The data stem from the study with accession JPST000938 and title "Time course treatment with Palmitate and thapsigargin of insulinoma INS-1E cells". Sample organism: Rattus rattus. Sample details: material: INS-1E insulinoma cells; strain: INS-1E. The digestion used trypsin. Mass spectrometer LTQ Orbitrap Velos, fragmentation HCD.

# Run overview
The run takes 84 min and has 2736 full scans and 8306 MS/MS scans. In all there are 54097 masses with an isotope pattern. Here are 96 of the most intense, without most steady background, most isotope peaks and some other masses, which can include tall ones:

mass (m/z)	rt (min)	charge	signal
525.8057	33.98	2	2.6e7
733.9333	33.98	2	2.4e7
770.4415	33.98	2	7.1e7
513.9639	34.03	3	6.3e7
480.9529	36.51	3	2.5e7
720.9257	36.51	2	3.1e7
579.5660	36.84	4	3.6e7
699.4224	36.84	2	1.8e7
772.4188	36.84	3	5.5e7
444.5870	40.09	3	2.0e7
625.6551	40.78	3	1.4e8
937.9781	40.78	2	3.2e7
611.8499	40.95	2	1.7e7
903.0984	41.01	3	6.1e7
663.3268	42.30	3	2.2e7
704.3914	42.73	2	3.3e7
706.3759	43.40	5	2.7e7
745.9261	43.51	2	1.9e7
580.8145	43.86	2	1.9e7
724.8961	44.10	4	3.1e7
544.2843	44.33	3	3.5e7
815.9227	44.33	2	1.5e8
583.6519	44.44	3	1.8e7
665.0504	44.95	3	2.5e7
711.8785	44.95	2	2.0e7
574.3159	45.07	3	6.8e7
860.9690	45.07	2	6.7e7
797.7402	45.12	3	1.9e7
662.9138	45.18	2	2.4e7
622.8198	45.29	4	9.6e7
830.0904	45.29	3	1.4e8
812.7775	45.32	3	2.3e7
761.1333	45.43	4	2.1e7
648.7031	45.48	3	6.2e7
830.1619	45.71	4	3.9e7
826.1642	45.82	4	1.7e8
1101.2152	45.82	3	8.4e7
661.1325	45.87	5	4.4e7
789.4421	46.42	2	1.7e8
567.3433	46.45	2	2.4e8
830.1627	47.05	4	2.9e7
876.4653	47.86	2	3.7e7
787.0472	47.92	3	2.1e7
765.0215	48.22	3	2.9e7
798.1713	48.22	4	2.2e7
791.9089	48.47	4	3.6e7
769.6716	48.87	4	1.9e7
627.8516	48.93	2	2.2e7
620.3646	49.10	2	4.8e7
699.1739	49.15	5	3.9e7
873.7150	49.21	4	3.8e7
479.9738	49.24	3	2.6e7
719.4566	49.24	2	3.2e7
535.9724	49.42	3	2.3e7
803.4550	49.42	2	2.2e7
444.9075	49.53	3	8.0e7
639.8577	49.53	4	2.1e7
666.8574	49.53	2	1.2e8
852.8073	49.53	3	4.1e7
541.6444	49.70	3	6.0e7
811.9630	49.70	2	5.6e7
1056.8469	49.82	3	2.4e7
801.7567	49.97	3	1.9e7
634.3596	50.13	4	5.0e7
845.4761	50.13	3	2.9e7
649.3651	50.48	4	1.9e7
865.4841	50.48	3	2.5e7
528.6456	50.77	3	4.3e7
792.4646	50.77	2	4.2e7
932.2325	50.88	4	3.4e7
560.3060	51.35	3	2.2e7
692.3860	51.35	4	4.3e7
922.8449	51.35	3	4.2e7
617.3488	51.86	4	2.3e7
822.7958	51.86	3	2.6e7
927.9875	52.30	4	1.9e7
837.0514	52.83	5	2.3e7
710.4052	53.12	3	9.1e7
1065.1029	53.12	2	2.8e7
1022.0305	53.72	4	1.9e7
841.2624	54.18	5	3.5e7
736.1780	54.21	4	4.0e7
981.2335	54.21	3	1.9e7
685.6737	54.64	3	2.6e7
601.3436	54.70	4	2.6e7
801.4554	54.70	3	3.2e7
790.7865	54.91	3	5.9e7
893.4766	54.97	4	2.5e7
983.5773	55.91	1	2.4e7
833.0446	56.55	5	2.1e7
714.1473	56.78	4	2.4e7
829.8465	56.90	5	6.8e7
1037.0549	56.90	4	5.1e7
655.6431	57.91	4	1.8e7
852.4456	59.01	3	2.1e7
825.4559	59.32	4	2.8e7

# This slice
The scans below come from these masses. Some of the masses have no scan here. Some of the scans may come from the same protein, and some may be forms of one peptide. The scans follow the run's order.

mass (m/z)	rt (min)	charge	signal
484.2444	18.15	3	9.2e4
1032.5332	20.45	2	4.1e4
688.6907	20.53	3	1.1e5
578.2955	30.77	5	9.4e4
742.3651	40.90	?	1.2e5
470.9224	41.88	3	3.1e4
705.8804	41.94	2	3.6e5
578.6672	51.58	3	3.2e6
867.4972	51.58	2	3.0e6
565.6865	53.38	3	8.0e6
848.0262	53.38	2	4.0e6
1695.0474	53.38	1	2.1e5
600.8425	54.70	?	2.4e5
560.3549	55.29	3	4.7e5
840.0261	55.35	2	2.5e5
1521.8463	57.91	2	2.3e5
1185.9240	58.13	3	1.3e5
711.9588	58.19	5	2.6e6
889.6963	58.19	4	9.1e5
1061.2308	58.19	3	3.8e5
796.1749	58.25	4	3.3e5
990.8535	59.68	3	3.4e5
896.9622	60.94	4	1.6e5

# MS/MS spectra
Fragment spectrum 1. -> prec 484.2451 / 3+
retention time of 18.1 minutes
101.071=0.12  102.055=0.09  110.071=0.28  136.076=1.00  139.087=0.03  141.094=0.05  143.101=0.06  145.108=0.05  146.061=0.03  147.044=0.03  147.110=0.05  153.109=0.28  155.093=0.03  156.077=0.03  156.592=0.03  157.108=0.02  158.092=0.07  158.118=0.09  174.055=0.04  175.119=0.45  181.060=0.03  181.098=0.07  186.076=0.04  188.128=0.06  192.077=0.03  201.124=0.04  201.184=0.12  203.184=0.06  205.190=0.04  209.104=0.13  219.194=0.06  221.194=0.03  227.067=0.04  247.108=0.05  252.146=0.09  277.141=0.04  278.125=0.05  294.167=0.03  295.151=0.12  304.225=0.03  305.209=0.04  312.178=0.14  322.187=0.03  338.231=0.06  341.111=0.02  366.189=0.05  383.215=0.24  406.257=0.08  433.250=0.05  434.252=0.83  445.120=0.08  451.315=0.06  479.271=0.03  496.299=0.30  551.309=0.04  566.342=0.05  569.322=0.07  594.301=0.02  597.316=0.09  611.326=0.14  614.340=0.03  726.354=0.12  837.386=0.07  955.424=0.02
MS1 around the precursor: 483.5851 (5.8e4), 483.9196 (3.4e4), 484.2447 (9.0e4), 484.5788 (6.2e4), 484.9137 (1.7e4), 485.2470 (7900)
Marked peaks: imm Y 136.076, b_1 434.252, y_1 175.119, y_4 496.299, imm H 110.071, y_3 383.215, y_2 312.178, y_5 611.326, int AH 209.104, y_6 726.354, y_2-NH3 295.151, imm Q 101.071, b_2 597.316, imm E 102.055, a_1 406.257, a_2 569.322, y_1-NH3 158.092, y_7-NH3 837.386, y_3-NH3 366.189, whole tag 305.209, y_2++ 156.592, int LAH 322.187, y_4-NH3 479.271, y_2-H2O 294.167, b_5 955.424, y_5-NH3 594.301, y_1-H2O 157.108
Interpretation: [+304.2054]-EYQDDLAHR, confident, 99%
From: RanBP-type and C3HC4-type zinc finger-containing protein 1 (Rbck1, Q62921, Rattus norvegicus)

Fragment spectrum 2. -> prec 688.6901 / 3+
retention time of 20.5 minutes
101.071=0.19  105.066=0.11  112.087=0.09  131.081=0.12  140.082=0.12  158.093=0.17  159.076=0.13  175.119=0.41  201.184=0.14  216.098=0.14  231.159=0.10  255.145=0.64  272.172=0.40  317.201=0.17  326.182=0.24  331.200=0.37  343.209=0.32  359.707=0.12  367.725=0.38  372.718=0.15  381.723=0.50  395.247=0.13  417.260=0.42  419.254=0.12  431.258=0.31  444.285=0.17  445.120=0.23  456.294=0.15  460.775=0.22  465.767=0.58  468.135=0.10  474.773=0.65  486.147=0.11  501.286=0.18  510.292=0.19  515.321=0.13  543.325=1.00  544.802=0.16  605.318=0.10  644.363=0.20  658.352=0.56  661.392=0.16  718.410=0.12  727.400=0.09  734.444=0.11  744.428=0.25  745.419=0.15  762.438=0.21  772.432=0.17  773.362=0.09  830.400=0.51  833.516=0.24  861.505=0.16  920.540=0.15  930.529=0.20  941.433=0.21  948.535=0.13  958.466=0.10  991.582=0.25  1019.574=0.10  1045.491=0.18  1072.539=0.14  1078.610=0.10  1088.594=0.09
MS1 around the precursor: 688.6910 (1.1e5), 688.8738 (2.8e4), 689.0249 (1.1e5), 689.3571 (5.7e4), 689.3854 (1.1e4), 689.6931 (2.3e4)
Marked peaks: y_5 543.325, b_6++ 474.773, y_2-NH3 255.145, b_6-H2O++ 465.767, y_6 658.352, y_8 830.400, b_4++ 381.723, y_1 175.119, y_2 272.172, b_3++ 331.200, y_3 343.209, b_5++ 431.258, b_4-H2O 744.428, a_7 991.582, a_5 833.516, y_3-NH3 326.182, y_9-NH3 941.433, b_4 762.438, b_6-H2O 930.529, b_3-NH3 644.363, imm Q 101.071, b_7++ 510.292, b_7-H2O++ 501.286, y_10 1045.491, y_1-NH3 158.093, b_3 661.392, b_8-H2O++ 544.802, b_5 861.505, y_4 456.294, b_4-H2O++ 372.718, a_6 920.540, b_4-NH3 745.419, int SQ 216.098, b_2-NH3 515.321, b_6 948.535, int SA 159.076, int SA-CO 131.081, a_4 734.444, b_7 1019.574, b_1++ 231.159, y_9 958.466, imm R-NH3 112.087, b_8-H2O 1088.594
Interpretation: [+304.2054]-RAETVSASQGDDSIAPR, confident, 99%
From: AT hook containing transcription factor 1 (Ahctf1, A0A0G2K160, Rattus norvegicus)

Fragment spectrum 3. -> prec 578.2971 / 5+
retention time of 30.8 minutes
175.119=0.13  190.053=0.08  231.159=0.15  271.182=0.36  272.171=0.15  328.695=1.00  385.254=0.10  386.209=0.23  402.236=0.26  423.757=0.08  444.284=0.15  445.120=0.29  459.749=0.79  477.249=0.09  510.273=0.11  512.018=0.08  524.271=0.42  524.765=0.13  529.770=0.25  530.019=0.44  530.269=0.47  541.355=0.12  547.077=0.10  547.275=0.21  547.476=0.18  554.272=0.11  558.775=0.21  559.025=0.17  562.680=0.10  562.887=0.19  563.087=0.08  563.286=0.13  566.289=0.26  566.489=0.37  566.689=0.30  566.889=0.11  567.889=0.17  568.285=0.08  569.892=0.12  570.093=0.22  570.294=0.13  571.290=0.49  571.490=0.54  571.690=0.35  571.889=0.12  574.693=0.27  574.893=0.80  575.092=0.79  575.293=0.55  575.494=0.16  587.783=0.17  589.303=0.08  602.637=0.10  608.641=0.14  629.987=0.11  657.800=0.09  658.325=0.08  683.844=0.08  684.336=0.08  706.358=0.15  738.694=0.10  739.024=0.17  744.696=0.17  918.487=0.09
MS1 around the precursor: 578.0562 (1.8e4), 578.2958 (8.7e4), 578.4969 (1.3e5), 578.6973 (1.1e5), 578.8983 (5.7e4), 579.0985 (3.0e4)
Marked peaks: no assignments
Interpretation: unknown

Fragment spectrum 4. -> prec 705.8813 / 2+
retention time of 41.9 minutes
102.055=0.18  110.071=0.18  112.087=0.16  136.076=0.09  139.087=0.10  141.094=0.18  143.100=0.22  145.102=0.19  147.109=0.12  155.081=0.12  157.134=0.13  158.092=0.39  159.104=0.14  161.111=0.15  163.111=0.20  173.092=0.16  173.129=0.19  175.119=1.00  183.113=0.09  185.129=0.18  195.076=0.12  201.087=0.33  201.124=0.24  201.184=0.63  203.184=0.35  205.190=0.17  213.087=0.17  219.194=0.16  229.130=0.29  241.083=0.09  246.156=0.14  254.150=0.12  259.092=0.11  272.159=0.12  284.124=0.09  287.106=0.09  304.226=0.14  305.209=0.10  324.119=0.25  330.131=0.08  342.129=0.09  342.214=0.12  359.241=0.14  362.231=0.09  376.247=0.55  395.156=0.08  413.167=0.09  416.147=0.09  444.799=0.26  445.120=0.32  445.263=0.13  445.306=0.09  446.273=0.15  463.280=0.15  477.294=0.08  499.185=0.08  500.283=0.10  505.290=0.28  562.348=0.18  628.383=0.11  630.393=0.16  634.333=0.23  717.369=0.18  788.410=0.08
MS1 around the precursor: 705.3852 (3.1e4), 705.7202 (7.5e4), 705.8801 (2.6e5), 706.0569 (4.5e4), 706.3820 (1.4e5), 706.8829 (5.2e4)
Marked peaks: y_1 175.119, b_1 376.247, y_1-NH3 158.092, y_2-NH3 229.130, b_2 505.290, b_3 634.333, imm E 102.055, b_4-CH4SO 717.369, imm R-NH3 112.087, y_6 630.393, y_4 446.273, y_2 246.156, y_3 359.241, int ALS-H2O 254.150, y_3-NH3 342.214, int ALS 272.159, whole tag 305.209, b_5-CH4SO 788.410, a_2 477.294
Interpretation: [+304.2054]-AEEM[+15.9949]ALSLAR, confident, 99%
From: RanBP-type and C3HC4-type zinc finger-containing protein 1 (Rbck1, Q62921, Rattus norvegicus)

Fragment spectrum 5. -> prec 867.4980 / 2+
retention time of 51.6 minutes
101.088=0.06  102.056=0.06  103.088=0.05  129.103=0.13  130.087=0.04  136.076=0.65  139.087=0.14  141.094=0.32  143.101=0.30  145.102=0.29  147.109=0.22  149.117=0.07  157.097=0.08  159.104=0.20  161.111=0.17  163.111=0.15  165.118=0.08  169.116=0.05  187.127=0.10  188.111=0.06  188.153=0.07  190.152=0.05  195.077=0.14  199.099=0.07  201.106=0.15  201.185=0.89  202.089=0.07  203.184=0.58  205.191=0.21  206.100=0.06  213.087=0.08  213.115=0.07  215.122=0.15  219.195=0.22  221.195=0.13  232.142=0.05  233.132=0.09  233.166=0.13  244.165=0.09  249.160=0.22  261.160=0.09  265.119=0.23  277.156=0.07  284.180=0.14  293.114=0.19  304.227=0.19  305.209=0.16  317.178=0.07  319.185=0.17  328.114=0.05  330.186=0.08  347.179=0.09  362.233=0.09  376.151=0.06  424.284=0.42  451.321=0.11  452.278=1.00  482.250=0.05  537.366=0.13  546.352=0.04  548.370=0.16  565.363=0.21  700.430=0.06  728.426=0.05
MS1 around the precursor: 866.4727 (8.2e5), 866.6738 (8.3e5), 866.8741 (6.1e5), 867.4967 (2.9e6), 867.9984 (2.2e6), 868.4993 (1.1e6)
Marked peaks: b_1 452.278, imm Y 136.076, a_1 424.284, b_2 565.363, whole tag 305.209, y_2 548.370, a_2 537.366, y_1 451.321, imm E 102.056, a_3 700.430, b_3 728.426
Interpretation: [+304.2054]-FLYETDIPK[+304.2054], confident, 99%
From: Marker of proliferation Ki-67 (Mki67, D4A0Y6, Rattus norvegicus)

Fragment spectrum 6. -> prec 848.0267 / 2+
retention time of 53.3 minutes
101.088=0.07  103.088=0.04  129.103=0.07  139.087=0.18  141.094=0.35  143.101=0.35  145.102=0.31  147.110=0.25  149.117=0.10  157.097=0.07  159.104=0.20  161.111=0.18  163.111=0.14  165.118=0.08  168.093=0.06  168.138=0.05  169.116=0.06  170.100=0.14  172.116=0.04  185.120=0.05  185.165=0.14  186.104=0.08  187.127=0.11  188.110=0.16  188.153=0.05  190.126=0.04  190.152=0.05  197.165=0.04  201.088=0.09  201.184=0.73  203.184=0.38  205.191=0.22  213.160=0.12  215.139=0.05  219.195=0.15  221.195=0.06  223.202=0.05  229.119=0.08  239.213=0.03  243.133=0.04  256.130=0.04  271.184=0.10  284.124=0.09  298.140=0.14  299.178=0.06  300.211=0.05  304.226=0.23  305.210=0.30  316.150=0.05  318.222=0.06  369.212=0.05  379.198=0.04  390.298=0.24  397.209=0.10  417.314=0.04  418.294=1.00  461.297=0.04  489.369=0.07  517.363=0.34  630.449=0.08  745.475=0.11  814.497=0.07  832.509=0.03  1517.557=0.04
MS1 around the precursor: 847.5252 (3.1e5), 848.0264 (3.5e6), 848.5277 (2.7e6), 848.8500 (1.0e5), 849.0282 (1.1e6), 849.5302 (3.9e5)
Marked peaks: b_1 418.294, b_2 517.363, whole tag 305.210, a_1 390.298, int LDS-H2O 298.140, b_4 745.475, y_2-H2O 201.088, b_3 630.449, b_5-H2O 814.497, a_2 489.369, int LDS 316.150, b_5 832.509
Interpretation: [+304.2054]-IVLDSVK[+304.2054]LEA, confident, 99%
From: Tubulin-specific chaperone A (Tbca, Q6PEC1, Rattus norvegicus)

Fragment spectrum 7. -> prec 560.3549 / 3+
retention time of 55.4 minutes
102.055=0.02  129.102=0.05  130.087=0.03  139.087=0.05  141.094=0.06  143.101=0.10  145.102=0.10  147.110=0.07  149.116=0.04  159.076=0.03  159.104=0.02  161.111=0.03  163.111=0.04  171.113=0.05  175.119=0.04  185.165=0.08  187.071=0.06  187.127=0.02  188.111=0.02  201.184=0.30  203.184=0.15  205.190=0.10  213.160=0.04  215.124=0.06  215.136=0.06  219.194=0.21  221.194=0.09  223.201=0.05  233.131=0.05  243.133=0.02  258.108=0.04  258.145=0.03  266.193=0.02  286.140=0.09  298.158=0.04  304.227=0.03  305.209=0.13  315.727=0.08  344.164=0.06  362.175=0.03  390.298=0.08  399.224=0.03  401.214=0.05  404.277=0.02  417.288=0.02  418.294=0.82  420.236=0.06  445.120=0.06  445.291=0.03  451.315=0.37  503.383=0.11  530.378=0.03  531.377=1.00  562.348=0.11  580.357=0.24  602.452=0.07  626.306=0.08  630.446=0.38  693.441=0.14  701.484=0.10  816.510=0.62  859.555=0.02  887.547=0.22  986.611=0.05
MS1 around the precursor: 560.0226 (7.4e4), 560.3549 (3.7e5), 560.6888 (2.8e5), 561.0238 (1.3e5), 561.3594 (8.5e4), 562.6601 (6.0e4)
Marked peaks: b_2 531.377, b_1 418.294, b_5 816.510, b_3 630.446, y_1 451.315, y_2 580.357, b_6 887.547, y_3 693.441, whole tag 305.209, a_2 503.383, y_2-H2O 562.348, b_4 701.484, int VAD 286.140, a_1 390.298, int LV-CO 185.165, a_3 602.452, int AD 187.071, int IE-CO 215.136, b_7 986.611, int VA 171.113, int ADA 258.108, int LV 213.160, int AD-CO 159.076, int LVAD 399.224, imm E 102.055, int IE 243.133, a_6 859.555
Interpretation: [+304.2054]-LLVADAVIEK[+304.2054], confident, 99%
From: tryptophan--tRNA ligase (Wars2, F1M8H2, Rattus norvegicus)

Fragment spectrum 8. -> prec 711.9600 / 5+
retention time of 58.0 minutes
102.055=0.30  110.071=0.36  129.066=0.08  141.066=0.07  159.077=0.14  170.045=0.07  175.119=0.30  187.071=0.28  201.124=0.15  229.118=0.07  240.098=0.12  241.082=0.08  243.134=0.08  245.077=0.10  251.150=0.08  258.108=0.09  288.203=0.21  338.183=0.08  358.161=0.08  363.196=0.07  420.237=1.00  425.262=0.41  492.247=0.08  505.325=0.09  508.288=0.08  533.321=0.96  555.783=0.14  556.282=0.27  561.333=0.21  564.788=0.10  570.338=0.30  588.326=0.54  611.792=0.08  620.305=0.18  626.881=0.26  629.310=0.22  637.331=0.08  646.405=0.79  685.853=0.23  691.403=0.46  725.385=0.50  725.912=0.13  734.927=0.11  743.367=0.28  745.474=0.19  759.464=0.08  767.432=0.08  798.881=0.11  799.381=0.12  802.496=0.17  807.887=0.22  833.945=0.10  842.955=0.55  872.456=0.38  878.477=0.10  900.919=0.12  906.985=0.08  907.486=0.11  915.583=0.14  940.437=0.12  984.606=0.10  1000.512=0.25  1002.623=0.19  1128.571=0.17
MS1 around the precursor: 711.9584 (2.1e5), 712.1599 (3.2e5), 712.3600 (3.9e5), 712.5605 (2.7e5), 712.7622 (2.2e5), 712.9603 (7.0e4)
Marked peaks: b_1 420.237, b_2 533.321, b_3 646.405, b_13++ 842.955, y_4 588.326, y_5 725.385, b_10++ 691.403, y_3 425.262, y_6 872.456, imm H 110.071, imm E 102.055, y_1 175.119, b_8++ 570.338, int DA 187.071, y_11++ 743.367, b_9++ 626.881, y_7 1000.512, y_10++ 685.853, y_9++ 629.310, y_12++ 807.887, b_8-H2O++ 561.333, y_2 288.203, b_4 745.474, b_7 1002.623, y_9-H2O++ 620.305, b_5 802.496, y_8 1128.571, int LS 201.124, int DA-CO 159.077, b_6 915.583, b_11-H2O++ 725.912, y_14++ 900.919, y_12-NH3++ 799.381, int EQ-H2O 240.098, b_15++ isotope 907.486, y_12-H2O++ 798.881, b_11++ 734.927, b_14++ 878.477, b_7-H2O 984.606, b_13-H2O++ 833.945, int ED 245.077, y_8++ 564.788, a_2 505.325, int EQ 258.108, int LSH 338.183, int LE 243.134, int HL 251.150, b_15++ 906.985, y_7-NH3++ 492.247, int AG 129.066, int EDL 358.161, y_5++ 363.196, int DL 229.118
Interpretation: [+304.2054]-DILVGLSHLESTDAGEEDLEQQFHYHLR, confident, 99%
From: Mid1-interacting protein 1 (Mid1ip1, Q6P7D5, Rattus norvegicus)

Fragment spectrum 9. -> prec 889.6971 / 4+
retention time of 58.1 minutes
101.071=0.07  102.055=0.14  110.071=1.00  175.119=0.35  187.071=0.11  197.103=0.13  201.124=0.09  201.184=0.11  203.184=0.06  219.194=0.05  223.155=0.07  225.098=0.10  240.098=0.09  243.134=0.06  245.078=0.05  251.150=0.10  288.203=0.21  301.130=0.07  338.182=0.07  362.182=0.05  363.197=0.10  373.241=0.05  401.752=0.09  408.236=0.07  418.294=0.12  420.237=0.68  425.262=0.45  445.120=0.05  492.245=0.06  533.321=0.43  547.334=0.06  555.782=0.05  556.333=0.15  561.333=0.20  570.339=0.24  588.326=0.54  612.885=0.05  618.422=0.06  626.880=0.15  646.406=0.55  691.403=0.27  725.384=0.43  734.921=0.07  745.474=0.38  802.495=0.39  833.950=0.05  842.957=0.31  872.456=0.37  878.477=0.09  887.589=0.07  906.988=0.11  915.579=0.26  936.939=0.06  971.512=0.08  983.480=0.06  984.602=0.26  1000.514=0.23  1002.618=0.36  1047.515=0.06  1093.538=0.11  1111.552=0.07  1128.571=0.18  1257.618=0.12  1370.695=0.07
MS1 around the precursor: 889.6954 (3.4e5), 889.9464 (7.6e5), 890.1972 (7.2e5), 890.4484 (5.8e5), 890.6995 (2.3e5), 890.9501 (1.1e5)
The same neutral mass as scan 8, in a different charge state and at about the same time. The peaks in common include scan 8's y_2, y_3, y_4, y_5, y_5++, y_6, y_7 and y_8.
Marked peaks: imm H 110.071, b_1 420.237, b_3 646.406, y_4 588.326, y_3 425.262, b_2 533.321, y_5 725.384, b_5 802.495, b_4 745.474, y_6 872.456, b_7 1002.618, y_1 175.119, b_13++ 842.957, b_10++ 691.403, b_6 915.579, b_7-H2O 984.602, b_8++ 570.339, y_7 1000.514, y_2 288.203, b_8-H2O++ 561.333, y_8 1128.571, b_9++ 626.880, imm E 102.055, int SH-CO 197.103, y_9 1257.618, b_18++ 1093.538, b_15++ 906.988, int DA 187.071, int HL 251.150, y_5++ 363.197, int SH 225.098, int LS 201.124, b_14++ 878.477, b_16++ 971.512, int HL-CO 223.155, y_3-NH3 408.236, imm Q 101.071, y_8-NH3 1111.552, int LSH 338.182, int HY 301.130, b_11++ 734.921, y_10 1370.695, a_6 887.589, a_3 618.422, int LE 243.134, y_7-NH3++ 492.245, y_7-NH3 983.480, b_13-H2O++ 833.950, int ED 245.078
Interpretation: [+304.2054]-DILVGLSHLESTDAGEEDLEQQFHYHLR, confident, 99%
From: Mid1-interacting protein 1 (Mid1ip1, Q6P7D5, Rattus norvegicus)

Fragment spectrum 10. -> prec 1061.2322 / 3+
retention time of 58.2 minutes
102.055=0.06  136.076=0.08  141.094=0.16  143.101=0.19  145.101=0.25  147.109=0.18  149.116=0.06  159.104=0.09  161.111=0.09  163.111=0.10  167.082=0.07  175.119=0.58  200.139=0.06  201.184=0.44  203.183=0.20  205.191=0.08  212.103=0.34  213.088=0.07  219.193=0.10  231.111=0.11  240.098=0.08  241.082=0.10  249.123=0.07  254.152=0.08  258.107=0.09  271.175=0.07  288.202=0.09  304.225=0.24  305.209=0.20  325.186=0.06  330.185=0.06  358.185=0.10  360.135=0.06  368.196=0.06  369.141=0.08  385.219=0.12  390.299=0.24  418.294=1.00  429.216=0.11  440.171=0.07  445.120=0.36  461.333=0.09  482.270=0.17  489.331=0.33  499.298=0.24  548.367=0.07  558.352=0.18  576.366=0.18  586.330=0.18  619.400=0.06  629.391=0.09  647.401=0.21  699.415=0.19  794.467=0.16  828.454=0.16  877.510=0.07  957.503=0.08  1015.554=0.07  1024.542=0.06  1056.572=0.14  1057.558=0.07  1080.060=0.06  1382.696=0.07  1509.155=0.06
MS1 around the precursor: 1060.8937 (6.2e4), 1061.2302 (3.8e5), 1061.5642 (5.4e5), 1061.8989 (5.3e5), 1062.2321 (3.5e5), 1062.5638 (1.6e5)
Marked peaks: b_1 418.294, y_1 175.119, int PN 212.103, b_2 489.331, a_1 390.299, y_4 499.298, b_4 647.401, whole tag 305.209, y_6 699.415, b_3-H2O 558.352, y_5 586.330, b_3 576.366, y_4-NH3 482.270, b_5 794.467, y_7 828.454, y_9 1056.572, y_3-NH3 385.219, int FT-H2O 231.111, y_2 288.202, int EQ 258.107, b_4-H2O 629.391, a_2 461.333, y_8 957.503, int EQ-H2O 240.098, imm Y 136.076, y_2-NH3 271.175, a_3 548.367, b_6-H2O 877.510, y_24++ 1382.696, int FT 249.123, y_9 isotope 1057.558, imm E 102.055, int TEE 360.135, a_4 619.400, int PNI 325.186
Interpretation: [+304.2054]-LASAFTEEQAVLYNQRVEEISPNIR, confident, 99%
From: Signal recognition particle subunit SRP68 (Srp68, A0A8I6G2B2, Rattus norvegicus)

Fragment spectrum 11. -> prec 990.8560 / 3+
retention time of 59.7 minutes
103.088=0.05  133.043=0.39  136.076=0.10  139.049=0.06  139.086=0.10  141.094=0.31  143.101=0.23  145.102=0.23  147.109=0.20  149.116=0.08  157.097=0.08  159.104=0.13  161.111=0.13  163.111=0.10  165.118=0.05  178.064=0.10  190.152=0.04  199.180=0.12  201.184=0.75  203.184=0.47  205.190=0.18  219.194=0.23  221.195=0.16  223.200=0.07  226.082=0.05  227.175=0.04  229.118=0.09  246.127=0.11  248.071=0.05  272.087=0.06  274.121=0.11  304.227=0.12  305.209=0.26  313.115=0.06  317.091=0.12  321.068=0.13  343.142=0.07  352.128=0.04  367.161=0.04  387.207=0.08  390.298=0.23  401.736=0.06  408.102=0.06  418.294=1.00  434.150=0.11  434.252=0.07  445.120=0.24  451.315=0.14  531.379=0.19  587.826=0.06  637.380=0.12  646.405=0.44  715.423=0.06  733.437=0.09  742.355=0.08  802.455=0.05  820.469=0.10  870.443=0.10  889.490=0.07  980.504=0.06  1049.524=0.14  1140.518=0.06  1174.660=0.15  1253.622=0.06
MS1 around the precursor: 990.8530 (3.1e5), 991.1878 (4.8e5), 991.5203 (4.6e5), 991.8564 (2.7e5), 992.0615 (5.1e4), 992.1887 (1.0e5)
Marked peaks: b_1 418.294, b_3 646.405, imm C(cam) 133.043, whole tag 305.209, a_1 390.298, b_2 531.379, y_7 1174.660, y_1 451.315, y_3 637.380, int C[+57.0215]C[+57.0215]L 434.150, imm Y 136.076, b_5 820.469, b_4 733.437, int C[+57.0215]LL 387.207, b_7 1140.518, b_4-H2O 715.423, y_7++ 587.826, int SC[+57.0215]C[+57.0215] 408.102, b_6 980.504, b_8 1253.622, b_5-H2O 802.455
Interpretation: [+304.2054]-ILDSSC[+57.0215]C[+57.0215]LLITTDAFYRGEK[+304.2054], confident, 99%
From: Propionate--CoA ligase (Acss2, A0A8I6GJ11, Rattus norvegicus)

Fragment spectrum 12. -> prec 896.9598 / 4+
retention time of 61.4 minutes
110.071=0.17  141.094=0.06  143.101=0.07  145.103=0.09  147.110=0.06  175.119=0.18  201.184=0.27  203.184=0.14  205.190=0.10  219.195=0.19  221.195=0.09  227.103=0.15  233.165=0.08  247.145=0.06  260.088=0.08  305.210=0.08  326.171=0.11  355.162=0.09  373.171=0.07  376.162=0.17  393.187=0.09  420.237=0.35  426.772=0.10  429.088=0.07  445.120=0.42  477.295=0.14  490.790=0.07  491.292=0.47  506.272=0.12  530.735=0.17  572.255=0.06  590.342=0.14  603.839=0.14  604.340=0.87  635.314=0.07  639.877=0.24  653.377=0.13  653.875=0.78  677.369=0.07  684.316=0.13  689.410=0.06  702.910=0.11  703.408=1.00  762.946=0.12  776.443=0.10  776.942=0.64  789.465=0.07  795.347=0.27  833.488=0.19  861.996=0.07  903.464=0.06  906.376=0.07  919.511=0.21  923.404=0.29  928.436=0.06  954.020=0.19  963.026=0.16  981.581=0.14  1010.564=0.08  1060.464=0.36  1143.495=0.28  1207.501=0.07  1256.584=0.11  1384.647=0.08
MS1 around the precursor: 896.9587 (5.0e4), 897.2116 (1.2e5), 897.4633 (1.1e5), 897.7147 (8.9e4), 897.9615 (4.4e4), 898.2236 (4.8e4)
Marked peaks: b_7++ 703.408, b_5++ 604.340, b_6++ 653.875, b_8++ 776.942, b_3++ 491.292, y_7 1060.464, b_1 420.237, y_6 923.404, y_8-CH4SO 1143.495, y_5 795.347, b_11++ 919.511, b_12-H2O++ 954.020, b_9++ 833.488, y_1 175.119, y_7++ 530.735, imm H 110.071, y_2-NH3 376.162, b_12++ 963.026, int EP 227.103, b_3 981.581, y_3 506.272, y_9-CH4SO 1256.584, int PEV 326.171, b_2++ 426.772, y_2 393.187, int GDS 260.088, y_10-CH4SO 1384.647, b_13-H2O++ 1010.564, whole tag 305.210, y_4 635.314, b_10++ 861.996, int IGDS 373.171, y_6-NH3 906.376, y_8 1207.501, int VF 247.145
Interpretation: [+304.2054]-DK[+304.2054]EPEVVFIGDSLVQLM[+15.9949]HQC[+57.0215]EIW[+31.9898]R, probable, 90%
From: Platelet-activating factor acetylhydrolase IB subunit alpha1 (Pafah1b3, O35263, Rattus norvegicus)

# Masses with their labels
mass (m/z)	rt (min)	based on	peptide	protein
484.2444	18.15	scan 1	[+304.2054]-EYQDDLAHR	Rbck1
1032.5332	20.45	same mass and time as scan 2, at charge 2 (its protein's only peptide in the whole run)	[+304.2054]-RAETVSASQGDDSIAPR	Ahctf1 (rests on one peptide)
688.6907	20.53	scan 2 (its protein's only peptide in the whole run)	[+304.2054]-RAETVSASQGDDSIAPR	Ahctf1 (rests on one peptide)
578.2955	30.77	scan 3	unknown	-
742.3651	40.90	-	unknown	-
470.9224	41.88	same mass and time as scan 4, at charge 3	[+304.2054]-AEEM[+15.9949]ALSLAR	Rbck1
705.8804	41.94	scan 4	[+304.2054]-AEEM[+15.9949]ALSLAR	Rbck1
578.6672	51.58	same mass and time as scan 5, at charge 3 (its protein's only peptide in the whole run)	[+304.2054]-FLYETDIPK[+304.2054]	Mki67 (rests on one peptide)
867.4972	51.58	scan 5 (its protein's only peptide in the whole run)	[+304.2054]-FLYETDIPK[+304.2054]	Mki67 (rests on one peptide)
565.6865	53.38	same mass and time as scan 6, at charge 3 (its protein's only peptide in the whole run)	[+304.2054]-IVLDSVK[+304.2054]LEA	Tbca (rests on one peptide)
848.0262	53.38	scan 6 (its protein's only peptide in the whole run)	[+304.2054]-IVLDSVK[+304.2054]LEA	Tbca (rests on one peptide)
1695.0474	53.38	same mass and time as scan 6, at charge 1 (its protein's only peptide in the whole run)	[+304.2054]-IVLDSVK[+304.2054]LEA	Tbca (rests on one peptide)
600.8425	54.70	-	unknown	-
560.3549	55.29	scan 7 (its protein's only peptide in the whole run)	[+304.2054]-LLVADAVIEK[+304.2054]	Wars2 (rests on one peptide)
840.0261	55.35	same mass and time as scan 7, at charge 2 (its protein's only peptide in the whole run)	[+304.2054]-LLVADAVIEK[+304.2054]	Wars2 (rests on one peptide)
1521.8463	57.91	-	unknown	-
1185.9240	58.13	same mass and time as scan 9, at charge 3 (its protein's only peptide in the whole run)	[+304.2054]-DILVGLSHLESTDAGEEDLEQQFHYHLR	Mid1ip1 (rests on one peptide)
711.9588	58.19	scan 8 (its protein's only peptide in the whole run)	[+304.2054]-DILVGLSHLESTDAGEEDLEQQFHYHLR	Mid1ip1 (rests on one peptide)
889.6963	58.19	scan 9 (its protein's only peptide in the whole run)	[+304.2054]-DILVGLSHLESTDAGEEDLEQQFHYHLR	Mid1ip1 (rests on one peptide)
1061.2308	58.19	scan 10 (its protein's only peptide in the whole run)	[+304.2054]-LASAFTEEQAVLYNQRVEEISPNIR	Srp68 (rests on one peptide)
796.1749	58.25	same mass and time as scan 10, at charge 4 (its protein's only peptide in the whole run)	[+304.2054]-LASAFTEEQAVLYNQRVEEISPNIR	Srp68 (rests on one peptide)
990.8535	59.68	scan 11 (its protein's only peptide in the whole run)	[+304.2054]-ILDSSC[+57.0215]C[+57.0215]LLITTDAFYRGEK[+304.2054]	Acss2 (rests on one peptide)
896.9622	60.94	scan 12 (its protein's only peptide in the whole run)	[+304.2054]-DK[+304.2054]EPEVVFIGDSLVQLM[+15.9949]HQC[+57.0215]EIW[+31.9898]R	Pafah1b3 (rests on one peptide)

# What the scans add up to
- Scans 1 and 4: 2 peptides of RanBP-type and C3HC4-type zinc finger-containing protein 1 (Rbck1, Q62921, Rattus norvegicus). These scans cover residues 8-17 and 411-419 of its 508 residues.